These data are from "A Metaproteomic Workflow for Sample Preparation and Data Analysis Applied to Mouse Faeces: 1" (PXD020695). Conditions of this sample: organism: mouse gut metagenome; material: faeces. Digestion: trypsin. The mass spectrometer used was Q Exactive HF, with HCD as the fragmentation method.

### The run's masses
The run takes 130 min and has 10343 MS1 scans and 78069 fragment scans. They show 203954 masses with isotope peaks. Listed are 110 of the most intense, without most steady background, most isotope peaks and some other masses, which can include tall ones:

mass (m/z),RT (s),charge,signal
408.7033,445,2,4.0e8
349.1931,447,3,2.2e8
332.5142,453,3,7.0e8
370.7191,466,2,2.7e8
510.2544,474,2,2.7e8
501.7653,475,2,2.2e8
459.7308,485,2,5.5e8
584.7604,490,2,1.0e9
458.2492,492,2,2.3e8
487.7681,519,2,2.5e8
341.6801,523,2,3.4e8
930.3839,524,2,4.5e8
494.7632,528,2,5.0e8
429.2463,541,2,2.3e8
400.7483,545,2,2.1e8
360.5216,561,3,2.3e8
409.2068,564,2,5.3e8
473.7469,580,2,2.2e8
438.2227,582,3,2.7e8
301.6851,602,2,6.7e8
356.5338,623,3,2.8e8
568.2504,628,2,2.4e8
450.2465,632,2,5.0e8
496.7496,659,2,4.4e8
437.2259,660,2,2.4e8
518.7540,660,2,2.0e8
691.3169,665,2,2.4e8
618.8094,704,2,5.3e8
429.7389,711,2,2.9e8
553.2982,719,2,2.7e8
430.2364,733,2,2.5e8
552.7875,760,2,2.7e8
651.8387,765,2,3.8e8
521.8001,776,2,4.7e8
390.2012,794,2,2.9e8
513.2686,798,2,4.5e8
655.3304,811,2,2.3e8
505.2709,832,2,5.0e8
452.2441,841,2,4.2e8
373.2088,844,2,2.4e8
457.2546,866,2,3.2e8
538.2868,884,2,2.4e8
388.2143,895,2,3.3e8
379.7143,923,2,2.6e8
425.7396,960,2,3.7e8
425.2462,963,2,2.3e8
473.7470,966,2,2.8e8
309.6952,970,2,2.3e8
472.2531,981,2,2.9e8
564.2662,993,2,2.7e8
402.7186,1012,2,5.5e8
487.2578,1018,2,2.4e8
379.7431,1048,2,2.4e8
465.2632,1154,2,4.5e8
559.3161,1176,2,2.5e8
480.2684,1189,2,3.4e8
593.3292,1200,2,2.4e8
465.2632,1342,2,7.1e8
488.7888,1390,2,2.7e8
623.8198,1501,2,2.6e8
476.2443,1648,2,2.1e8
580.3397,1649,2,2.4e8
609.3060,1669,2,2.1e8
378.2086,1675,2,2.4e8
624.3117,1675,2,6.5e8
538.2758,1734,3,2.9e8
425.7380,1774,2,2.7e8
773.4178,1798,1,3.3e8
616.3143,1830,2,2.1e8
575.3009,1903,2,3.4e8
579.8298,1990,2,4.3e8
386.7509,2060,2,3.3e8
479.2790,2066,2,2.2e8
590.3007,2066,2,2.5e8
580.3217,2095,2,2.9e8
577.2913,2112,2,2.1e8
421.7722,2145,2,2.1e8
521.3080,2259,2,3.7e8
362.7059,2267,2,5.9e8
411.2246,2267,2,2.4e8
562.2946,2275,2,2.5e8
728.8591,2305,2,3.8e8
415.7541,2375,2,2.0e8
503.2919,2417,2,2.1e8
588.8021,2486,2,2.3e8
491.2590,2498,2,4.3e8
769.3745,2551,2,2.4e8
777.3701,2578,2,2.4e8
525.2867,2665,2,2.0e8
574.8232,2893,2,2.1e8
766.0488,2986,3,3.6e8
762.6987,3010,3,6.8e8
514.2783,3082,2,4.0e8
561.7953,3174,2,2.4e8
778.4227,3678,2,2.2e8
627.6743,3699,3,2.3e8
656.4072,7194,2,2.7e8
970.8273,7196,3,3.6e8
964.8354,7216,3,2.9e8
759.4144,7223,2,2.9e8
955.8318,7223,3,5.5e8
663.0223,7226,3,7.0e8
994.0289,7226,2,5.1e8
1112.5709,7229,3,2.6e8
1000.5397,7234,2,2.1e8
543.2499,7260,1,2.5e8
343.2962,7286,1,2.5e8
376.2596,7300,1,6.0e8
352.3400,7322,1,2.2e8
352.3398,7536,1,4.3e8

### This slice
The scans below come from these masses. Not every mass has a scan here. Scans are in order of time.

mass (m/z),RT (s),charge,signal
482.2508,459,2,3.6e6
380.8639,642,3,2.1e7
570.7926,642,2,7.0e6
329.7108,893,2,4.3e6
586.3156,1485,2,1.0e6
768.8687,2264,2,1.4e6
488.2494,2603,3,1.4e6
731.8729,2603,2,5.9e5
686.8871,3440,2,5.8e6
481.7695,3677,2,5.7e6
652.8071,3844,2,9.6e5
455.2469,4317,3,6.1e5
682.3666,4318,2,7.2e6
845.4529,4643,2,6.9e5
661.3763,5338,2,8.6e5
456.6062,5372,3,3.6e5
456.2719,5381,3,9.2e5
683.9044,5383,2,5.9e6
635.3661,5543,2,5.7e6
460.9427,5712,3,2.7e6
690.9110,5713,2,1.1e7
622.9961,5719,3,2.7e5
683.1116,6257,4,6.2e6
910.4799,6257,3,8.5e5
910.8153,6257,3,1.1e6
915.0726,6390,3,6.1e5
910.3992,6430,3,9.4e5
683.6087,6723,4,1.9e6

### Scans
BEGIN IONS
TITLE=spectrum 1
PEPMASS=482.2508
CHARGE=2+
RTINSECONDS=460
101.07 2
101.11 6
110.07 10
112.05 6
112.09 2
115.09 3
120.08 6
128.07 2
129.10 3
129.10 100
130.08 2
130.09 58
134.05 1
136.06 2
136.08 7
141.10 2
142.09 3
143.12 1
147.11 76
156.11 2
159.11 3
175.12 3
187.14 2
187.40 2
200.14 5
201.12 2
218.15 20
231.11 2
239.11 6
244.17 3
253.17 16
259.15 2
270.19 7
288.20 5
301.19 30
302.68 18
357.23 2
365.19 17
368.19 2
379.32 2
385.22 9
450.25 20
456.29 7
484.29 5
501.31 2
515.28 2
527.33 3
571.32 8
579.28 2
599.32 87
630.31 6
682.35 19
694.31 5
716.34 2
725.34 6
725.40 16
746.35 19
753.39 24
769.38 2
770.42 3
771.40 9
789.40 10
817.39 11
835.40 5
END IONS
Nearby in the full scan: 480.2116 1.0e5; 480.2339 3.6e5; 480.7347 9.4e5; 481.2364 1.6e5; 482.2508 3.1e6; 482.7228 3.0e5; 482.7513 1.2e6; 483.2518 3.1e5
Top candidate: IRDVDM[Oxidation]AK (prob. 0.99)
Peak annotations: 129.10 [y(1)-H2O] | 599.32 [b(5)] | 147.11 [y(1)] | 130.09 [y(1)-NH3] | 301.19 [y(3)-CH4SO] | 753.39 [b(7)-CH4SO] | 450.25 [parent-CH4SO(2+)] | 218.15 [y(2)] | 682.35 [b(6)-CH4SO] | 746.35 [b(6)] | 365.19 [y(3)] | 253.17 [b(2)-NH3] | 817.39 [b(7)] | 789.40 [a(7)] | 385.22 [b(3)] | 571.32 [a(5)] | 456.29 [a(4)] | 270.19 [b(2)] | 630.31 [y(6)-CH4SO] | 101.11 [Imm-K] | 200.14 [y(2)-H2O] | 694.31 [y(6)] | 484.29 [b(4)] | 515.28 [y(5)-CH4SO] | 368.19 [b(3)-NH3] | 579.28 [y(5)] | 112.09 [Imm-R-NH3] | 201.12 [y(2)-NH3] | 357.23 [a(3)]

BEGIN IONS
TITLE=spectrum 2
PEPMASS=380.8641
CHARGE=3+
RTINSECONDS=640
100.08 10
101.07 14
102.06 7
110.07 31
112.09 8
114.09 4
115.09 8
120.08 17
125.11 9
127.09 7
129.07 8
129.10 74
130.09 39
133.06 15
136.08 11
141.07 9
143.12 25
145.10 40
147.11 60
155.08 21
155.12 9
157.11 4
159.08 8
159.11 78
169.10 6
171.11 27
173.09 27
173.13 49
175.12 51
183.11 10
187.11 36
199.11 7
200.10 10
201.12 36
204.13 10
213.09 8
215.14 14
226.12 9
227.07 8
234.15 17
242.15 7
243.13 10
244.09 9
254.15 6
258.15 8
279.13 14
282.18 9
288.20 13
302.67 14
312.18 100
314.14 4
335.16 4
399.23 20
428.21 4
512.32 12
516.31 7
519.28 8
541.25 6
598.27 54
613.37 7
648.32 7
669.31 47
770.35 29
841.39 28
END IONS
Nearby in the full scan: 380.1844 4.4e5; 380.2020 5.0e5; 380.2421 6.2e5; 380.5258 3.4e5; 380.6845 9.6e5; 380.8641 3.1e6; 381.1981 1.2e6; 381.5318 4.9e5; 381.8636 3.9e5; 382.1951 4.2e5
Top candidate: ISVATAGNDHR (prob. 0.99)
Peak annotations: 312.18 [y(2)] | 598.27 [y(5)] | 175.12 [y(1)] | 173.13 [a(2)] | 669.31 [y(6)] | 201.12 [b(2)] | 110.07 [Imm-H] | 770.35 [y(7)] | 841.39 [y(8)] | 183.11 [b(2)-H2O] | 282.18 [b(3)-H2O] | 258.15 [int. SVA] | 112.09 [Imm-R-NH3] | 541.25 [y(4)] | 157.11 [y(1)-H2O] | 335.16 [y(6)(2+)]

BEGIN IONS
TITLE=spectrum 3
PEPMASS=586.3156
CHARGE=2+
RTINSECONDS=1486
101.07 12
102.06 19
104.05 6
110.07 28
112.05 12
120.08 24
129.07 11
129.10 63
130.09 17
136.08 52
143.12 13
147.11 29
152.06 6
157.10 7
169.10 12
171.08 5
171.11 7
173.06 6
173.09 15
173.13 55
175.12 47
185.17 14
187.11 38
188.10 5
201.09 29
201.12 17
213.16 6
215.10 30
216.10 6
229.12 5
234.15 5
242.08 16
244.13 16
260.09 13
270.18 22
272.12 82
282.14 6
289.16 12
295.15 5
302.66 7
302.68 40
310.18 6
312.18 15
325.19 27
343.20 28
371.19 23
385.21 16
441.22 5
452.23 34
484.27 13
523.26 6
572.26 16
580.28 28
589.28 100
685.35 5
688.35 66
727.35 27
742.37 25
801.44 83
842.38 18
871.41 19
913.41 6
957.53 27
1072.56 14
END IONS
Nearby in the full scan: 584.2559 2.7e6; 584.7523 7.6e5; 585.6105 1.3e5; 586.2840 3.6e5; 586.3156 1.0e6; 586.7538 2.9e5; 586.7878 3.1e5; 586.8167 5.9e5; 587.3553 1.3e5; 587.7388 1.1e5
Top candidate: VDGVLVHYNR (prob. 0.99)
Peak annotations: 589.28 [y(4)] | 801.44 [y(6)] | 272.12 [b(3)] | 688.35 [y(5)] | 129.10 [int. GV-CO] | 136.08 [Imm-Y] | 175.12 [y(1)] | 187.11 [a(2)] | 452.23 [y(3)] | 215.10 [b(2)] | 110.07 [Imm-H] | 343.20 [a(4)] | 957.53 [y(8)] | 371.19 [b(4)] | 270.18 [int. GVL] | 572.26 [y(4)-NH3] | 385.21 [int. DGVL] | 244.13 [a(3)] | 1072.56 [y(9)] | 185.17 [int. VL-CO] | 484.27 [b(5)] | 289.16 [y(2)] | 157.10 [int. GV] | 173.06 [int. DG] | 213.16 [int. VL]

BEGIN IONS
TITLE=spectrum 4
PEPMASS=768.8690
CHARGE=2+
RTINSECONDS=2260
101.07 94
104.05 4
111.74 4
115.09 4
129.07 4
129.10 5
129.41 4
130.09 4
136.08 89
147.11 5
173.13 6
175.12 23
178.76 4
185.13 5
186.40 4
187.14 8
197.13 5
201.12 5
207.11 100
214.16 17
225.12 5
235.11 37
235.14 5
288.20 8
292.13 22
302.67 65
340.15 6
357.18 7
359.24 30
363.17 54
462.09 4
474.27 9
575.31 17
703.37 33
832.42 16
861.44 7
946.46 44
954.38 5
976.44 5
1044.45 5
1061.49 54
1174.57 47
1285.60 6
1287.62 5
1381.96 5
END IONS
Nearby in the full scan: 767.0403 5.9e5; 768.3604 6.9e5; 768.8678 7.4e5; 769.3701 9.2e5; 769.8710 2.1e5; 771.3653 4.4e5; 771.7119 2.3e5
Top candidate: AYQLDNEQTDALR (prob. 0.99)
Peak annotations: 207.11 [a(2)] | 101.07 [Imm-Q] | 136.08 [Imm-Y] | 363.17 [b(3)] | 1061.49 [y(9)] | 1174.57 [y(10)] | 946.46 [y(8)] | 235.11 [b(2)] | 703.37 [y(6)] | 359.24 [y(3)] | 175.12 [y(1)] | 292.13 [int. YQ] | 575.31 [y(5)] | 832.42 [y(7)] | 474.27 [y(4)] | 288.20 [y(2)] | 357.18 [int. QLD] | 1285.60 [y(11)-NH3] | 185.13 [int. AL] | 1044.45 [y(9)-NH3]

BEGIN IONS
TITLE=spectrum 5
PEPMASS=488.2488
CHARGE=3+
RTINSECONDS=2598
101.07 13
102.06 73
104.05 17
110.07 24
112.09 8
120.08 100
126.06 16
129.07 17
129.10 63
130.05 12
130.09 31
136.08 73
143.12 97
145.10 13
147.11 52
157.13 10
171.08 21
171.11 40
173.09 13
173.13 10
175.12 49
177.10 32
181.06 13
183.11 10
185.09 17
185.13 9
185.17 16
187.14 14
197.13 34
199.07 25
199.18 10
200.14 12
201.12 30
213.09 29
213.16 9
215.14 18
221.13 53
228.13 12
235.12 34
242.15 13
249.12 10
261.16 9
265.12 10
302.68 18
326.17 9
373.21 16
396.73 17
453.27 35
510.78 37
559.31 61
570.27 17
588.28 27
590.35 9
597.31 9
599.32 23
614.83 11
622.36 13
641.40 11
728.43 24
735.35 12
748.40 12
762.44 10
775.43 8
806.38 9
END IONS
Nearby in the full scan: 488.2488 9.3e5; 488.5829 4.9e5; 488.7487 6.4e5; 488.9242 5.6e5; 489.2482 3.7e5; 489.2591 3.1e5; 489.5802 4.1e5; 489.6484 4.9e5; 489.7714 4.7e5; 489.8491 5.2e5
Top candidate: ESEPDIYNAIRR (prob. 0.90)
Peak annotations: 136.08 [Imm-Y] | 102.06 [a(1)] | 559.31 [y(9)(2+)] | 175.12 [y(1)] | 510.78 [y(8)(2+)] | 453.27 [y(7)(2+)] | 199.07 [b(2)-H2O] | 396.73 [y(6)(2+)] | 373.21 [y(9)(3+)] | 614.83 [y(10)-H2O(2+)] | 326.17 [int. PDI] | 775.43 [y(6)-NH3] | 112.09 [Imm-R-NH3]

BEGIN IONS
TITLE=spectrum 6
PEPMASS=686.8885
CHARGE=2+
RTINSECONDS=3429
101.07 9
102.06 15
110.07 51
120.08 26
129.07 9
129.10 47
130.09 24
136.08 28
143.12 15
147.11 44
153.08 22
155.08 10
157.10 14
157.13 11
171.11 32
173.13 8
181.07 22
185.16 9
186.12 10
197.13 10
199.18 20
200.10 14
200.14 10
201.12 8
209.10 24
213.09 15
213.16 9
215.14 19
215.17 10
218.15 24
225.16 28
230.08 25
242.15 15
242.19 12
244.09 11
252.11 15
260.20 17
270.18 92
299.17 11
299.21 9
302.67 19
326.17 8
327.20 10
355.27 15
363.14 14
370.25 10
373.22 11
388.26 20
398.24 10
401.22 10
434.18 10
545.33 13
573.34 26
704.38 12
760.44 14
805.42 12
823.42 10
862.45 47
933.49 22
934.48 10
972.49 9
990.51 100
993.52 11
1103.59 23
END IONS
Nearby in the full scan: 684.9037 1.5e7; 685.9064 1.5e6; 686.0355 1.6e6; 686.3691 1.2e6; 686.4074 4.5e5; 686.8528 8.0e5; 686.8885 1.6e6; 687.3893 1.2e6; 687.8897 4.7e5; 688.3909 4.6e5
Top candidate: VGIIGAGTMGQGIAK (prob. 0.99)
Peak annotations: 990.51 [y(11)] | 270.18 [b(3)] | 129.10 [a(2)] | 862.45 [y(9)] | 147.11 [y(1)] | 171.11 [int. GI] | 573.34 [y(6)] | 130.09 [y(1)-NH3] | 218.15 [y(2)] | 1103.59 [y(12)] | 933.49 [y(10)] | 388.26 [y(4)] | 242.15 [int. IGA] | 143.12 [int. GI-CO] | 157.10 [b(2)] | 704.38 [y(7)] | 805.42 [y(8)] | 242.19 [a(3)] | 299.17 [int. QGI] | 200.14 [y(2)-H2O] | 370.25 [y(4)-H2O] | 972.49 [y(11)-H2O] | 129.07 [int. GA] | 101.07 [Imm-Q] | 201.12 [y(2)-NH3]

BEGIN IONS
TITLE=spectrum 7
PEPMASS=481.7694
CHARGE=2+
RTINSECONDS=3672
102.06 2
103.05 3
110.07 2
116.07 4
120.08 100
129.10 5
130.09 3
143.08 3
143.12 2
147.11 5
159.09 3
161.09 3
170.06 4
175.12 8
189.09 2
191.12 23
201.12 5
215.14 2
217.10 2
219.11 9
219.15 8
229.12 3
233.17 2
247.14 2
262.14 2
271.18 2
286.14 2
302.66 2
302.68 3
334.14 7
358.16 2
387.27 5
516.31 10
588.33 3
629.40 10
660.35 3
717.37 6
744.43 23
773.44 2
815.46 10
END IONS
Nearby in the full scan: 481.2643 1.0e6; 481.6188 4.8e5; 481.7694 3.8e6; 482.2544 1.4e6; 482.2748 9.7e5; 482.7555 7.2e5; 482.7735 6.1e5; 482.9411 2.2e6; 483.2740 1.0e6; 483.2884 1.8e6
Top candidate: FADIEVLR (prob. 0.99)
Peak annotations: 120.08 [Imm-F] | 744.43 [y(6)] | 191.12 [a(2)] | 629.40 [y(5)] | 815.46 [y(7)] | 516.31 [y(4)] | 219.11 [b(2)] | 175.12 [y(1)] | 334.14 [b(3)] | 387.27 [y(3)] | 201.12 [int. DI-CO] | 229.12 [int. DI] | 358.16 [int. DIE] | 271.18 [y(2)-NH3] | 102.06 [Imm-E]

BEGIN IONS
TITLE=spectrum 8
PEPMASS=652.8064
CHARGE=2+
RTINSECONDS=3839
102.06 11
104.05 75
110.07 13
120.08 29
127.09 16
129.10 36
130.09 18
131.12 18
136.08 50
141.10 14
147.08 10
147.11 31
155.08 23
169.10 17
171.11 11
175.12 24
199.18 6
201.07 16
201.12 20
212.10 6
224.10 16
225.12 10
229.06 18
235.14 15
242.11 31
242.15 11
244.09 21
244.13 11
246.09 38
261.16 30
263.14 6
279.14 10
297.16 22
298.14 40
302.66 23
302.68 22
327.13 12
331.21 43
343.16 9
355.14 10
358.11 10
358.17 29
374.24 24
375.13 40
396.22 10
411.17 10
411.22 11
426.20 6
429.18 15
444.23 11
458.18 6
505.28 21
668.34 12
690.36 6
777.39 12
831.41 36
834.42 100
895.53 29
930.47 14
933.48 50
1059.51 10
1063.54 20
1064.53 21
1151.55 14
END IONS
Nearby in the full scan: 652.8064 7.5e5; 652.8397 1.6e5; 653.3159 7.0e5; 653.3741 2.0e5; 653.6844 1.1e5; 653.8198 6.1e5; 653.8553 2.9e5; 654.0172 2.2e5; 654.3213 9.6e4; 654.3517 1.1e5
Top candidate: MNEVYYMLNK (prob. 0.99)
Peak annotations: 104.05 [Imm-M] | 136.08 [Imm-Y] | 375.13 [b(3)] | 246.09 [b(2)] | 129.10 [y(1)-H2O] | 831.41 [y(6)] | 147.11 [y(1)] | 261.16 [y(2)] | 374.24 [y(3)] | 505.28 [y(4)] | 229.06 [b(2)-NH3] | 130.09 [y(1)-NH3] | 930.47 [y(7)] | 668.34 [y(5)] | 244.13 [y(2)-NH3] | 102.06 [Imm-E] | 358.11 [b(3)-NH3] | 1059.51 [y(8)] | 343.16 [int. NEV] | 458.18 [int. YYM] | 426.20 [int. VYY]

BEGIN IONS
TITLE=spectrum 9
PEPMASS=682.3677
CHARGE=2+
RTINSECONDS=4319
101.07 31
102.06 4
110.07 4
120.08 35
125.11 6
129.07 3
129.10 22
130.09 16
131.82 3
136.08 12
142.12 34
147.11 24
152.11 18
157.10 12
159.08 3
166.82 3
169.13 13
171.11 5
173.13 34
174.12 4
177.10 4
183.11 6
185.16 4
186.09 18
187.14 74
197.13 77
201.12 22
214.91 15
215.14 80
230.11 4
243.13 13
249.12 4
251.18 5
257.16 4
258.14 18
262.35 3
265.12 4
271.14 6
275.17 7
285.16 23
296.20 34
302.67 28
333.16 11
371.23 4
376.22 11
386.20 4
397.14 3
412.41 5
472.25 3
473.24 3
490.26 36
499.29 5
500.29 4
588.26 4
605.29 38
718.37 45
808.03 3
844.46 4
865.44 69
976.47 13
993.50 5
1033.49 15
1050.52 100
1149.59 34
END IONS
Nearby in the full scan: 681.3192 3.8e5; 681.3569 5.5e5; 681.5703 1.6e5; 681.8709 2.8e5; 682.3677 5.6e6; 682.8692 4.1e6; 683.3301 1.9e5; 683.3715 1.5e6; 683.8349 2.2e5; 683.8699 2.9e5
Top candidate: LTVGQFLDNTQK (prob. 0.99)
Peak annotations: 1050.52 [y(9)] | 215.14 [b(2)] | 197.13 [b(2)-H2O] | 187.14 [a(2)] | 865.44 [y(7)] | 718.37 [y(6)] | 605.29 [y(5)] | 490.26 [y(4)] | 120.08 [Imm-F] | 173.13 [int. TV-CO] | 1149.59 [y(10)] | 296.20 [b(3)-H2O] | 101.07 [Imm-Q] | 147.11 [y(1)] | 285.16 [int. VGQ] | 201.12 [int. TV] | 129.10 [y(1)-H2O] | 258.14 [y(2)-NH3] | 186.09 [int. GQ] | 130.09 [y(1)-NH3] | 1033.49 [y(9)-NH3] | 976.47 [y(8)-NH3] | 157.10 [int. VG] | 333.16 [int. GQF] | 376.22 [y(3)] | 275.17 [y(2)] | 183.11 [int. TV-H2O] | 993.50 [y(8)] | 499.29 [b(5)] | 588.26 [y(5)-NH3] | 371.23 [b(4)] | 257.16 [y(2)-H2O] | 386.20 [int. TVGQ] | 230.11 [int. TQ] | 472.25 [y(4)-H2O] | 473.24 [y(4)-NH3]

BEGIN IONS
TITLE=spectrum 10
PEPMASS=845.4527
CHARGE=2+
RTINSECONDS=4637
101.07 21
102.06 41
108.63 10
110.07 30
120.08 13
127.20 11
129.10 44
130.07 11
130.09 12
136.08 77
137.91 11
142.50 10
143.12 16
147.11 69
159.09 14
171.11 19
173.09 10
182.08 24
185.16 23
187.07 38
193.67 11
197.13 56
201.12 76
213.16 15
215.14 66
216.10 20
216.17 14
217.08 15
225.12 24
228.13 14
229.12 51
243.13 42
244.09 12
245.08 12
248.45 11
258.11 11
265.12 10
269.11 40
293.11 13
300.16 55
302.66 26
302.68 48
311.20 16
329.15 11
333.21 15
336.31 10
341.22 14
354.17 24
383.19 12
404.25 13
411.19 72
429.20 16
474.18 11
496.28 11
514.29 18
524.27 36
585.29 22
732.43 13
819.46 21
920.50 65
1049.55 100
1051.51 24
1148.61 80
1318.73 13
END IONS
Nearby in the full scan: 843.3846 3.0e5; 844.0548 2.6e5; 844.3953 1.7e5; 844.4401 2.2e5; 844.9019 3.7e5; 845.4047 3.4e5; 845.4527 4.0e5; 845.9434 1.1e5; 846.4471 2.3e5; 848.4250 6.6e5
Top candidate: ELEGLVETSTNLASVK (prob. 0.99)
Peak annotations: 1049.55 [y(10)] | 1148.61 [y(11)] | 201.12 [int. VE-CO] | 411.19 [b(4)-H2O] | 147.11 [y(1)] | 215.14 [a(2)] | 920.50 [y(9)] | 300.16 [int. LEG] | 229.12 [int. VE] | 129.10 [y(1)-H2O] | 243.13 [b(2)] | 102.06 [a(1)] | 187.07 [int. EG] | 524.27 [b(5)-H2O] | 225.12 [b(2)-H2O] | 354.17 [b(3)-H2O] | 185.16 [int. LV-CO] | 819.46 [y(8)] | 216.10 [int. TN] | 171.11 [int. GL] | 143.12 [int. GL-CO] | 429.20 [b(4)] | 333.21 [y(3)] | 213.16 [int. LV] | 228.13 [int. NL] | 1318.73 [y(13)] | 404.25 [y(4)] | 130.09 [y(1)-NH3]

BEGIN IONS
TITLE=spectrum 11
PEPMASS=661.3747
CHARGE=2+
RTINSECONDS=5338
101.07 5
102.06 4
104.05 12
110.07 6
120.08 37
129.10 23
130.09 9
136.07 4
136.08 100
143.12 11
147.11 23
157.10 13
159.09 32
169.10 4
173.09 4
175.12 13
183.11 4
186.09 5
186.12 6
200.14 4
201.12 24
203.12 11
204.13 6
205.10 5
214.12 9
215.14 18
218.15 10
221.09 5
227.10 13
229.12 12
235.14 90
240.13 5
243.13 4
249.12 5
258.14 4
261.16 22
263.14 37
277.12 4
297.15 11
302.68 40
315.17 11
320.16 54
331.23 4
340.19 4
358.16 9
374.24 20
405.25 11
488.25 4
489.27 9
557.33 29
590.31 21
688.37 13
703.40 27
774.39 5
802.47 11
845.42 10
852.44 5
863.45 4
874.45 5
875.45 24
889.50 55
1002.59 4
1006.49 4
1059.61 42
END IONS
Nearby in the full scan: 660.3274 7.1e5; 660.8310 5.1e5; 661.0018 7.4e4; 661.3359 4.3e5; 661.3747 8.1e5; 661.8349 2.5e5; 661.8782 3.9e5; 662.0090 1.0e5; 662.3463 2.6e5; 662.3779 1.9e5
Top candidate: VYGISVITDLGGK (prob. 0.99)
Peak annotations: 136.08 [Imm-Y] | 235.14 [a(2)] | 889.50 [y(9)] | 320.16 [b(3)] | 1059.61 [y(11)] | 263.14 [b(2)] | 703.40 [y(7)] | 201.12 [int. IS] | 129.10 [y(1)-H2O] | 147.11 [y(1)] | 261.16 [y(3)] | 590.31 [y(6)] | 374.24 [y(4)] | 215.14 [int. IT] | 229.12 [int. DL] | 802.47 [y(8)] | 130.09 [y(1)-NH3] | 489.27 [y(5)] | 186.12 [y(2)-H2O] | 204.13 [y(2)] | 221.09 [int. YG] | 240.13 [int. GIS-H2O] | 1002.59 [y(10)] | 183.11 [int. IS-H2O] | 258.14 [int. GIS]

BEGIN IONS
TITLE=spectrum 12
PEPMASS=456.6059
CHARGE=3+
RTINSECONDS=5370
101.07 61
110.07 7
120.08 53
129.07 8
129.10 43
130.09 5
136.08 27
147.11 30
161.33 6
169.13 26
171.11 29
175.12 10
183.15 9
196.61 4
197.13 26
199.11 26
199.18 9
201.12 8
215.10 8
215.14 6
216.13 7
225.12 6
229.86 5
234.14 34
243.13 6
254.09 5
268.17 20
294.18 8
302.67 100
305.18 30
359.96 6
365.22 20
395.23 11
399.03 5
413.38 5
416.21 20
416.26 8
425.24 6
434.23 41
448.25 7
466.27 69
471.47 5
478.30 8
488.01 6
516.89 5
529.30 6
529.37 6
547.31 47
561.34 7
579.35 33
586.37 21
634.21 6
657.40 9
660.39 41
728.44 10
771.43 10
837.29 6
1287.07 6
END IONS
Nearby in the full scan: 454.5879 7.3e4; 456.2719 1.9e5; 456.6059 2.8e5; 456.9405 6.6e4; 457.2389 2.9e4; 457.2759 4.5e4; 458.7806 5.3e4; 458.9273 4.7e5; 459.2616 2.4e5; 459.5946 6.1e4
Top candidate: TPPVAIQLLEASK with an M+1 precursor (prob. 0.99)
Peak annotations: 466.27 [b(5)] | 101.07 [Imm-Q] | 547.31 [y(5)] | 129.10 [y(1)-H2O] | 434.23 [y(4)] | 660.39 [y(6)] | 234.14 [y(2)] | 579.35 [b(6)] | 305.18 [y(3)] | 147.11 [y(1)] | 171.11 [a(2)] | 197.13 [int. PV] | 169.13 [int. PV-CO] | 199.11 [b(2)] | 268.17 [a(3)] | 365.22 [int. PPVA] | 416.21 [y(4)-H2O] | 395.23 [b(4)] | 771.43 [y(7)-NH3] | 294.18 [int. PPV] | 478.30 [int. PPVAI] | 448.25 [b(5)-H2O] | 561.34 [b(6)-H2O] | 216.13 [y(2)-H2O] | 529.30 [y(5)-H2O] | 215.14 [int. LE-CO] | 243.13 [int. LE] | 225.12 [int. LE-H2O] | 130.09 [y(1)-NH3]

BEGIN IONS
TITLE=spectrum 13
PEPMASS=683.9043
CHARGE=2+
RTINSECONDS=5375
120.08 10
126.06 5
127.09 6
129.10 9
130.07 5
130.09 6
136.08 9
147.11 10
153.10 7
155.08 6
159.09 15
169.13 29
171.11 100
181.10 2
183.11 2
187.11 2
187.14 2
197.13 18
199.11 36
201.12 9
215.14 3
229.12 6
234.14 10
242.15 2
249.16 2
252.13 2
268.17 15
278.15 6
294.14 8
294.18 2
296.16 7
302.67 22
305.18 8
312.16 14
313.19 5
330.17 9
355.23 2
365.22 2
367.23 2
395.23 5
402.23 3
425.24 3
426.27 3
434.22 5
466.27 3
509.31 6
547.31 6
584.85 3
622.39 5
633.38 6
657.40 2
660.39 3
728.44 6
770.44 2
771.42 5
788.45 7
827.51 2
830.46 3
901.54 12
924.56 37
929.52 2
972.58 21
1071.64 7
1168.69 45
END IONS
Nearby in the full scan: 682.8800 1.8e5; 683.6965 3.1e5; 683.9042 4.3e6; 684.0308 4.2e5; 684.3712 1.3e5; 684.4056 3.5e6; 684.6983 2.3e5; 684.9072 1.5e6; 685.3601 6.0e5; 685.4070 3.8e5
Top candidate: TPPVAIQLLEASK (prob. 0.99)
Peak annotations: 171.11 [a(2)] | 1168.69 [y(11)] | 199.11 [b(2)] | 169.13 [int. PV-CO] | 972.58 [y(9)] | 197.13 [int. PV] | 268.17 [a(3)] | 901.54 [y(8)] | 234.14 [y(2)] | 147.11 [y(1)] | 129.10 [y(1)-H2O] | 305.18 [y(3)] | 1071.64 [y(10)] | 296.16 [b(3)] | 788.45 [y(7)] | 130.09 [y(1)-NH3] | 509.31 [int. PVAIQ] | 547.31 [y(5)] | 633.38 [y(12)(2+)] | 278.15 [b(3)-H2O] | 771.42 [y(7)-NH3] | 434.22 [y(4)] | 622.39 [int. PVAIQL] | 313.19 [int. AIQ] | 395.23 [b(4)] | 660.39 [y(6)] | 426.27 [int. AIQL] | 466.27 [b(5)] | 584.85 [y(11)(2+)] | 242.15 [int. IQ] | 365.22 [int. PPVA] | 367.23 [a(4)] | 181.10 [b(2)-H2O] | 355.23 [int. IQL] | 770.44 [y(7)-H2O] | 294.18 [int. PPV]

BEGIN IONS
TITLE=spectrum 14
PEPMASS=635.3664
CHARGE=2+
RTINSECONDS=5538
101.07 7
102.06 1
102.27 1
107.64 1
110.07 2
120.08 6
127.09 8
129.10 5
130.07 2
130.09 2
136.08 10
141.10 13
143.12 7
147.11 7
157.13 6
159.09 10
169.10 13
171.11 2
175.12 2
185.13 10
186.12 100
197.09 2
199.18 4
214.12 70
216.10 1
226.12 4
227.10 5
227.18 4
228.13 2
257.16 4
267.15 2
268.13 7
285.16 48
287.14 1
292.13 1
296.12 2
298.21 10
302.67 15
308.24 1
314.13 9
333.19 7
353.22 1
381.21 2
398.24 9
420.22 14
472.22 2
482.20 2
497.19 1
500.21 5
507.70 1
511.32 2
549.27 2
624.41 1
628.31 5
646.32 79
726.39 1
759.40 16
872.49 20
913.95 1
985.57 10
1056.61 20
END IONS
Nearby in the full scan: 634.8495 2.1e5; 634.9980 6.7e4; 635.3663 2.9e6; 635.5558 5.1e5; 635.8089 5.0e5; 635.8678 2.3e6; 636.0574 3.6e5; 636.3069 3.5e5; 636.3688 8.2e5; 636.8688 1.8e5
Top candidate: NVAILIPESWK (prob. 0.99)
Peak annotations: 186.12 [a(2)] | 646.32 [y(5)] | 214.12 [b(2)] | 285.16 [b(3)] | 1056.61 [y(9)] | 872.49 [y(7)] | 759.40 [y(6)] | 420.22 [y(3)] | 159.09 [Imm-W] | 298.21 [int. AIL] | 985.57 [y(8)] | 185.13 [int. AI] | 398.24 [b(4)] | 314.13 [int. PES] | 147.11 [y(1)] | 333.19 [y(2)] | 268.13 [b(3)-NH3] | 143.12 [int. VA-CO] | 157.13 [int. AI-CO] | 628.31 [y(5)-H2O] | 129.10 [y(1)-H2O] | 227.10 [int. PE] | 500.21 [int. PESW] | 199.18 [int. IL-CO] | 227.18 [int. IL] | 257.16 [a(3)] | 171.11 [int. VA] | 267.15 [b(3)-H2O] | 130.09 [y(1)-NH3] | 381.21 [b(4)-NH3] | 296.12 [int. PES-H2O] | 511.32 [b(5)] | 197.09 [b(2)-NH3] | 549.27 [y(4)] | 102.06 [Imm-E] | 624.41 [b(6)]

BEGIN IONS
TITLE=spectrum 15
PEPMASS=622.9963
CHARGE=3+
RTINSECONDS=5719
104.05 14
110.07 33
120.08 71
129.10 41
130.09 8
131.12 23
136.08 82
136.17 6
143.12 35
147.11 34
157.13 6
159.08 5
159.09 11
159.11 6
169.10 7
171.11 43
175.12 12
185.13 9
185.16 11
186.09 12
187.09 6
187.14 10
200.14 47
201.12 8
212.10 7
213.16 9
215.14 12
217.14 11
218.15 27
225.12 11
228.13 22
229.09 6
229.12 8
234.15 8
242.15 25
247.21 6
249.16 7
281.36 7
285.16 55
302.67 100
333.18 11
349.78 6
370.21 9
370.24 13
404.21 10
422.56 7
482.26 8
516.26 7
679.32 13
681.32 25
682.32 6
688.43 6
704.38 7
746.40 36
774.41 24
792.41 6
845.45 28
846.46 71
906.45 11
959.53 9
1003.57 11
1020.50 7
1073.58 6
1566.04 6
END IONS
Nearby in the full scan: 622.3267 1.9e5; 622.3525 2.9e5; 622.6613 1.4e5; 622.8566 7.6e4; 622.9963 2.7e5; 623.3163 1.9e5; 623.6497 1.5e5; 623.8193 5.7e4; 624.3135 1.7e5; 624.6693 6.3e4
Top candidate: RMLDYLNNVLNVSDAK with an M+2 precursor (prob. 0.99)
Peak annotations: 136.08 [Imm-Y] | 200.14 [y(2)-H2O] | 129.10 [y(1)-H2O] | 746.40 [y(7)] | 147.11 [y(1)] | 218.15 [y(2)] | 104.05 [Imm-M] | 679.32 [b(5)] | 906.45 [b(7)] | 333.18 [y(3)] | 130.09 [y(1)-NH3] | 201.12 [b(3)(2+)] | 516.26 [b(4)] | 1020.50 [b(8)] | 792.41 [b(6)]

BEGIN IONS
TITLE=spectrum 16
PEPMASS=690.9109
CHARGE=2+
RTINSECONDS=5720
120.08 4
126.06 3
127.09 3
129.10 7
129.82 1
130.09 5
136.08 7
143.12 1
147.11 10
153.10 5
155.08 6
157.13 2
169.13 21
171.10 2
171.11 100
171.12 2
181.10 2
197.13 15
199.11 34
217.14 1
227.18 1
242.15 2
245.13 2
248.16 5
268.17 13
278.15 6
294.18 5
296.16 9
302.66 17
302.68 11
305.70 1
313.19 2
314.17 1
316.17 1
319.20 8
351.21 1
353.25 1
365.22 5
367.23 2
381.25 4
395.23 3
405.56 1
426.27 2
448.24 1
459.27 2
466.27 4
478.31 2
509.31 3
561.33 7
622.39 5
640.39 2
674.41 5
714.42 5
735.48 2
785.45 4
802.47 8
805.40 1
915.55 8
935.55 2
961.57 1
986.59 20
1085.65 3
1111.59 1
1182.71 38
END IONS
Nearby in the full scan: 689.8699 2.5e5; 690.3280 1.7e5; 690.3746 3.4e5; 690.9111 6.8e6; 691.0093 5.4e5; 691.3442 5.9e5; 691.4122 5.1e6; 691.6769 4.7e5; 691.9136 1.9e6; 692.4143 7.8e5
Top candidate: none found

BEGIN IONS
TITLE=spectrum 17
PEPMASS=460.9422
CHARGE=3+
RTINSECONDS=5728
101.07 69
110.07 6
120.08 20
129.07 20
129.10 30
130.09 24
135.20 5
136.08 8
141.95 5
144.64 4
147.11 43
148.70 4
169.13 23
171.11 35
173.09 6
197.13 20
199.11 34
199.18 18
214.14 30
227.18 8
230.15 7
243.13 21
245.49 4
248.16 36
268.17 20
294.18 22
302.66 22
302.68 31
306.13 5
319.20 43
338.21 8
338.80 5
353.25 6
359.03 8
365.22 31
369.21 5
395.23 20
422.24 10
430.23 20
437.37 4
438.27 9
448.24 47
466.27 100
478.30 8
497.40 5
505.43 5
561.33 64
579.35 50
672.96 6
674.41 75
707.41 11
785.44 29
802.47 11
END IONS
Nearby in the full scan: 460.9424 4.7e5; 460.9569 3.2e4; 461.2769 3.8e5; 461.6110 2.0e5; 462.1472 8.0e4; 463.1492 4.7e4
Top candidate: unassigned

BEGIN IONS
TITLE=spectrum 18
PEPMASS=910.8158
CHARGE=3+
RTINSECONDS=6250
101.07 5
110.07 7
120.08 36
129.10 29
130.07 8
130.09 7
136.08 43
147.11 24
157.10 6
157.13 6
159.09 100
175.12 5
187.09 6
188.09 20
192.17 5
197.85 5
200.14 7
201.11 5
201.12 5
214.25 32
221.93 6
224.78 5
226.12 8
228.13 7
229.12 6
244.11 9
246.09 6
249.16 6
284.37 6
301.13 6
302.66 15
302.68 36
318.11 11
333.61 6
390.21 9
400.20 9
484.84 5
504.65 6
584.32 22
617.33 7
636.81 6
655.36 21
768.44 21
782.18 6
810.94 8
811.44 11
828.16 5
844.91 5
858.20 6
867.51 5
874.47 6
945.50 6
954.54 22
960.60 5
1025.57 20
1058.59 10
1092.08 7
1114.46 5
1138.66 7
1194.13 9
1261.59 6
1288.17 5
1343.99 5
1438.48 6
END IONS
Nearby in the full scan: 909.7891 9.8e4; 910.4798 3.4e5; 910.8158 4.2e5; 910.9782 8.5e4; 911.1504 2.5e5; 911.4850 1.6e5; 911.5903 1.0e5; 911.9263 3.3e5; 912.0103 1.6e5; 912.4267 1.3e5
Top candidate: GVWGFNGTERPGAVYLASVLATHAQK with an M+1 precursor (prob. 0.90)
Peak annotations: 159.09 [Imm-W] | 136.08 [Imm-Y] | 120.08 [Imm-F] | 129.10 [a(2)] | 147.11 [y(1)] | 954.54 [y(9)] | 584.32 [y(5)] | 768.44 [y(7)] | 655.36 [y(6)] | 1025.57 [y(10)] | 400.20 [b(4)] | 244.11 [int. WG] | 1194.13 [y(23)(2+)] | 226.12 [int. PGA] | 110.07 [Imm-H] | 130.09 [y(1)-NH3] | 228.13 [int. GAV] | 1138.66 [y(11)] | 1092.08 [y(21)(2+)] | 157.10 [b(2)] | 101.07 [Imm-Q] | 867.51 [y(8)]

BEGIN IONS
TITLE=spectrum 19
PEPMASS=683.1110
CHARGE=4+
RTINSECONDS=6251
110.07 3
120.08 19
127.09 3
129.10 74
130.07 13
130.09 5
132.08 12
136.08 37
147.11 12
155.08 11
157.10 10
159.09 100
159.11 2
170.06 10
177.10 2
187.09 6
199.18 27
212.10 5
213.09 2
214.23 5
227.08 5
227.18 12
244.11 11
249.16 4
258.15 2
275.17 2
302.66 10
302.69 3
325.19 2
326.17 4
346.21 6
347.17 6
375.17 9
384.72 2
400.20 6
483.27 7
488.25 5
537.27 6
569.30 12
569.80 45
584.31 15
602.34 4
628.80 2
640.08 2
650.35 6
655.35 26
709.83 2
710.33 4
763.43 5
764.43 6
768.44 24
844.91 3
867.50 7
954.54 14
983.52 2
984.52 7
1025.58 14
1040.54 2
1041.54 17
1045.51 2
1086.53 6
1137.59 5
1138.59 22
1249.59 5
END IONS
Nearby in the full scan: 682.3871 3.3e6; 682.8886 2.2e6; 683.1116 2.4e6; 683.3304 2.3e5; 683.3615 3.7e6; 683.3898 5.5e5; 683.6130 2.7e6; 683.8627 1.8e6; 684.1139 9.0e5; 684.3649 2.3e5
Top candidate: GVWGFNGTERPGAVYLASVLATHAQK (prob. 0.90)
Peak annotations: 159.09 [Imm-W] | 129.10 [a(2)] | 136.08 [Imm-Y] | 655.35 [y(6)] | 768.44 [y(7)] | 120.08 [Imm-F] | 584.31 [y(5)] | 1025.58 [y(10)] | 954.54 [y(9)] | 147.11 [y(1)] | 244.11 [int. WG] | 155.08 [int. PG] | 157.10 [b(2)] | 483.27 [y(4)] | 867.50 [y(8)] | 400.20 [b(4)] | 346.21 [y(3)] | 130.09 [y(1)-NH3] | 488.25 [int. PGAVY] | 110.07 [Imm-H] | 127.09 [int. PG-CO] | 258.15 [y(2)-NH3] | 275.17 [y(2)] | 384.72 [y(7)(2+)] | 325.19 [int. PGAV]

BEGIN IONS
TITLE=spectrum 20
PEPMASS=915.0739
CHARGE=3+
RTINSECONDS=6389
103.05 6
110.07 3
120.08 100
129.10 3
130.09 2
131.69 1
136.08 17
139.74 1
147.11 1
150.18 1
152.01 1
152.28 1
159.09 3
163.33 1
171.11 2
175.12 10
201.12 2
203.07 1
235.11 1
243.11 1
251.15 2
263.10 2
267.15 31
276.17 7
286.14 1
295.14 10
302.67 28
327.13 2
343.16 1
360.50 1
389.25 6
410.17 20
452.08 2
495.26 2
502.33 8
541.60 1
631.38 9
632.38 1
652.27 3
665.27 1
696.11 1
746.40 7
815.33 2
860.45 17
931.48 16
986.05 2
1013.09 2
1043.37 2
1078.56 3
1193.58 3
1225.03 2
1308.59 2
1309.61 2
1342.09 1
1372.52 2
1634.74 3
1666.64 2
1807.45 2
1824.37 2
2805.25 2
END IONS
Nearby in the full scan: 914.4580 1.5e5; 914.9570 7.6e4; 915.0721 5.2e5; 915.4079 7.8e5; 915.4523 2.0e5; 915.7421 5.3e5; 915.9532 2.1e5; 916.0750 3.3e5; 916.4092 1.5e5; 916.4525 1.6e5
Top candidate: not identified

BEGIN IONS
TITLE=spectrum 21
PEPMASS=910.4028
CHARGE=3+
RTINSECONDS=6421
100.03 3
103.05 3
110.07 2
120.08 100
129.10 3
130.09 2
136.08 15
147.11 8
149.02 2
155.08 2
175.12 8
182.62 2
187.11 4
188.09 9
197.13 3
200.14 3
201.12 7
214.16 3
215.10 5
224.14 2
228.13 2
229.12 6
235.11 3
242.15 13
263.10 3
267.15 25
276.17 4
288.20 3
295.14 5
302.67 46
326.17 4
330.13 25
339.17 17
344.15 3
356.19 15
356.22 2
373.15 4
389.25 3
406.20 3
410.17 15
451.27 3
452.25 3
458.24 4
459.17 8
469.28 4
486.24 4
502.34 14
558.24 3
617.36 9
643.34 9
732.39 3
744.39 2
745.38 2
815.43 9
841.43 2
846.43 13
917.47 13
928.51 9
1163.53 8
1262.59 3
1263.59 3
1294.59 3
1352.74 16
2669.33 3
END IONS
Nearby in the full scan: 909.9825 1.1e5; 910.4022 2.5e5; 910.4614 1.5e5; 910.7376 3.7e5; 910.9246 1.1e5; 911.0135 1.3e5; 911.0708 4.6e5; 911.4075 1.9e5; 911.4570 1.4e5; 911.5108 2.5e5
Top candidate: FFDIGNDHYYYDDFANDDIITR (prob. 0.99)
Peak annotations: 120.08 [Imm-F] | 267.15 [a(2)] | 136.08 [Imm-Y] | 410.17 [b(3)] | 502.34 [y(4)] | 917.47 [y(8)] | 846.43 [y(7)] | 617.36 [y(5)] | 175.12 [y(1)] | 201.12 [int. DI-CO] | 229.12 [int. DI] | 295.14 [b(2)] | 276.17 [y(2)] | 389.25 [y(3)] | 235.11 [int. FD-CO] | 1294.59 [y(11)] | 344.15 [int. DDI] | 732.39 [y(6)] | 263.10 [int. FD] | 110.07 [Imm-H]

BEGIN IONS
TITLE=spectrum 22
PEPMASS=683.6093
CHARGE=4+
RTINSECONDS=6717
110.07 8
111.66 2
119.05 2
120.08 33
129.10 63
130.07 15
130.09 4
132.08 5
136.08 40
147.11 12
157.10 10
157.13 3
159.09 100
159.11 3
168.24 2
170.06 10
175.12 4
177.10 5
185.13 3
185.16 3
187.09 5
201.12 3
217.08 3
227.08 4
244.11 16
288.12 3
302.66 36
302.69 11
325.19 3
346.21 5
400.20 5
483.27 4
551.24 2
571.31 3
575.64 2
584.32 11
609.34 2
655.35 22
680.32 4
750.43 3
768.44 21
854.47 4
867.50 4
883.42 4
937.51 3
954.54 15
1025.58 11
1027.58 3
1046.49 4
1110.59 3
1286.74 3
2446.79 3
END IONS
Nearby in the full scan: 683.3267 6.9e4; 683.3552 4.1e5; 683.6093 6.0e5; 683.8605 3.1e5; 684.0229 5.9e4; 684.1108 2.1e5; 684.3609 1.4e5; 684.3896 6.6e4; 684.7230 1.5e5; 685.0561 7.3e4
Top candidate: GVWGFN[Deamidated]GTERPGAVYLASVLATHAQK with an M+1 precursor (prob. 0.80); alternatively GVWGFNGTERPGAVYLASVLATHAQK with an M+2 precursor (prob. 0.10)
Peak annotations under the best match: 159.09 [Imm-W] | 129.10 [a(2)] | 136.08 [Imm-Y] | 120.08 [Imm-F] | 655.35 [y(6)] | 768.44 [y(7)] | 244.11 [int. WG] | 954.54 [y(9)] | 147.11 [y(1)] | 584.32 [y(5)] | 1025.58 [y(10)] | 157.10 [b(2)] | 110.07 [Imm-H] | 400.20 [b(4)] | 346.21 [y(3)] | 483.27 [y(4)] | 867.50 [y(8)] | 130.09 [y(1)-NH3] | 288.12 [int. GTE] | 937.51 [y(9)-NH3] | 325.19 [int. PGAV] | 185.13 [int. LA] | 157.13 [int. LA-CO] | 750.43 [y(7)-H2O]

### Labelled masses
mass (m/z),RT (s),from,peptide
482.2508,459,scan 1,IRDVDM[Oxidation]AK
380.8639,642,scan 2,ISVATAGNDHR
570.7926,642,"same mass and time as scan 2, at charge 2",ISVATAGNDHR
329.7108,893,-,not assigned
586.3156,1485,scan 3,VDGVLVHYNR
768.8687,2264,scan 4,AYQLDNEQTDALR
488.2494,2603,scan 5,ESEPDIYNAIRR
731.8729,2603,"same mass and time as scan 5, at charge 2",ESEPDIYNAIRR
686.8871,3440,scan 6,VGIIGAGTMGQGIAK
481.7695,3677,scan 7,FADIEVLR
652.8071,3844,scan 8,MNEVYYMLNK
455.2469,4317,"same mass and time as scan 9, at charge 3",LTVGQFLDNTQK
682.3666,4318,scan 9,LTVGQFLDNTQK
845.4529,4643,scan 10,ELEGLVETSTNLASVK
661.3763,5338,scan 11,VYGISVITDLGGK
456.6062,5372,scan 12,TPPVAIQLLEASK with an M+1 precursor
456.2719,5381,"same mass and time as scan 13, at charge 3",TPPVAIQLLEASK
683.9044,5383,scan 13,TPPVAIQLLEASK
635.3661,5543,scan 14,NVAILIPESWK
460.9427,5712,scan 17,not assigned
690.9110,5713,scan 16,not assigned
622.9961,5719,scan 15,RMLDYLNNVLNVSDAK with an M+2 precursor
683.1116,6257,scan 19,GVWGFNGTERPGAVYLASVLATHAQK
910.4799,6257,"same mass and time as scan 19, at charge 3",GVWGFNGTERPGAVYLASVLATHAQK
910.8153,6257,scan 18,GVWGFNGTERPGAVYLASVLATHAQK with an M+1 precursor
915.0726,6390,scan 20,not assigned
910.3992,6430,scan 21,FFDIGNDHYYYDDFANDDIITR
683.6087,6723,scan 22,GVWGFN[Deamidated]GTERPGAVYLASVLATHAQK with an M+1 precursor (uncertain)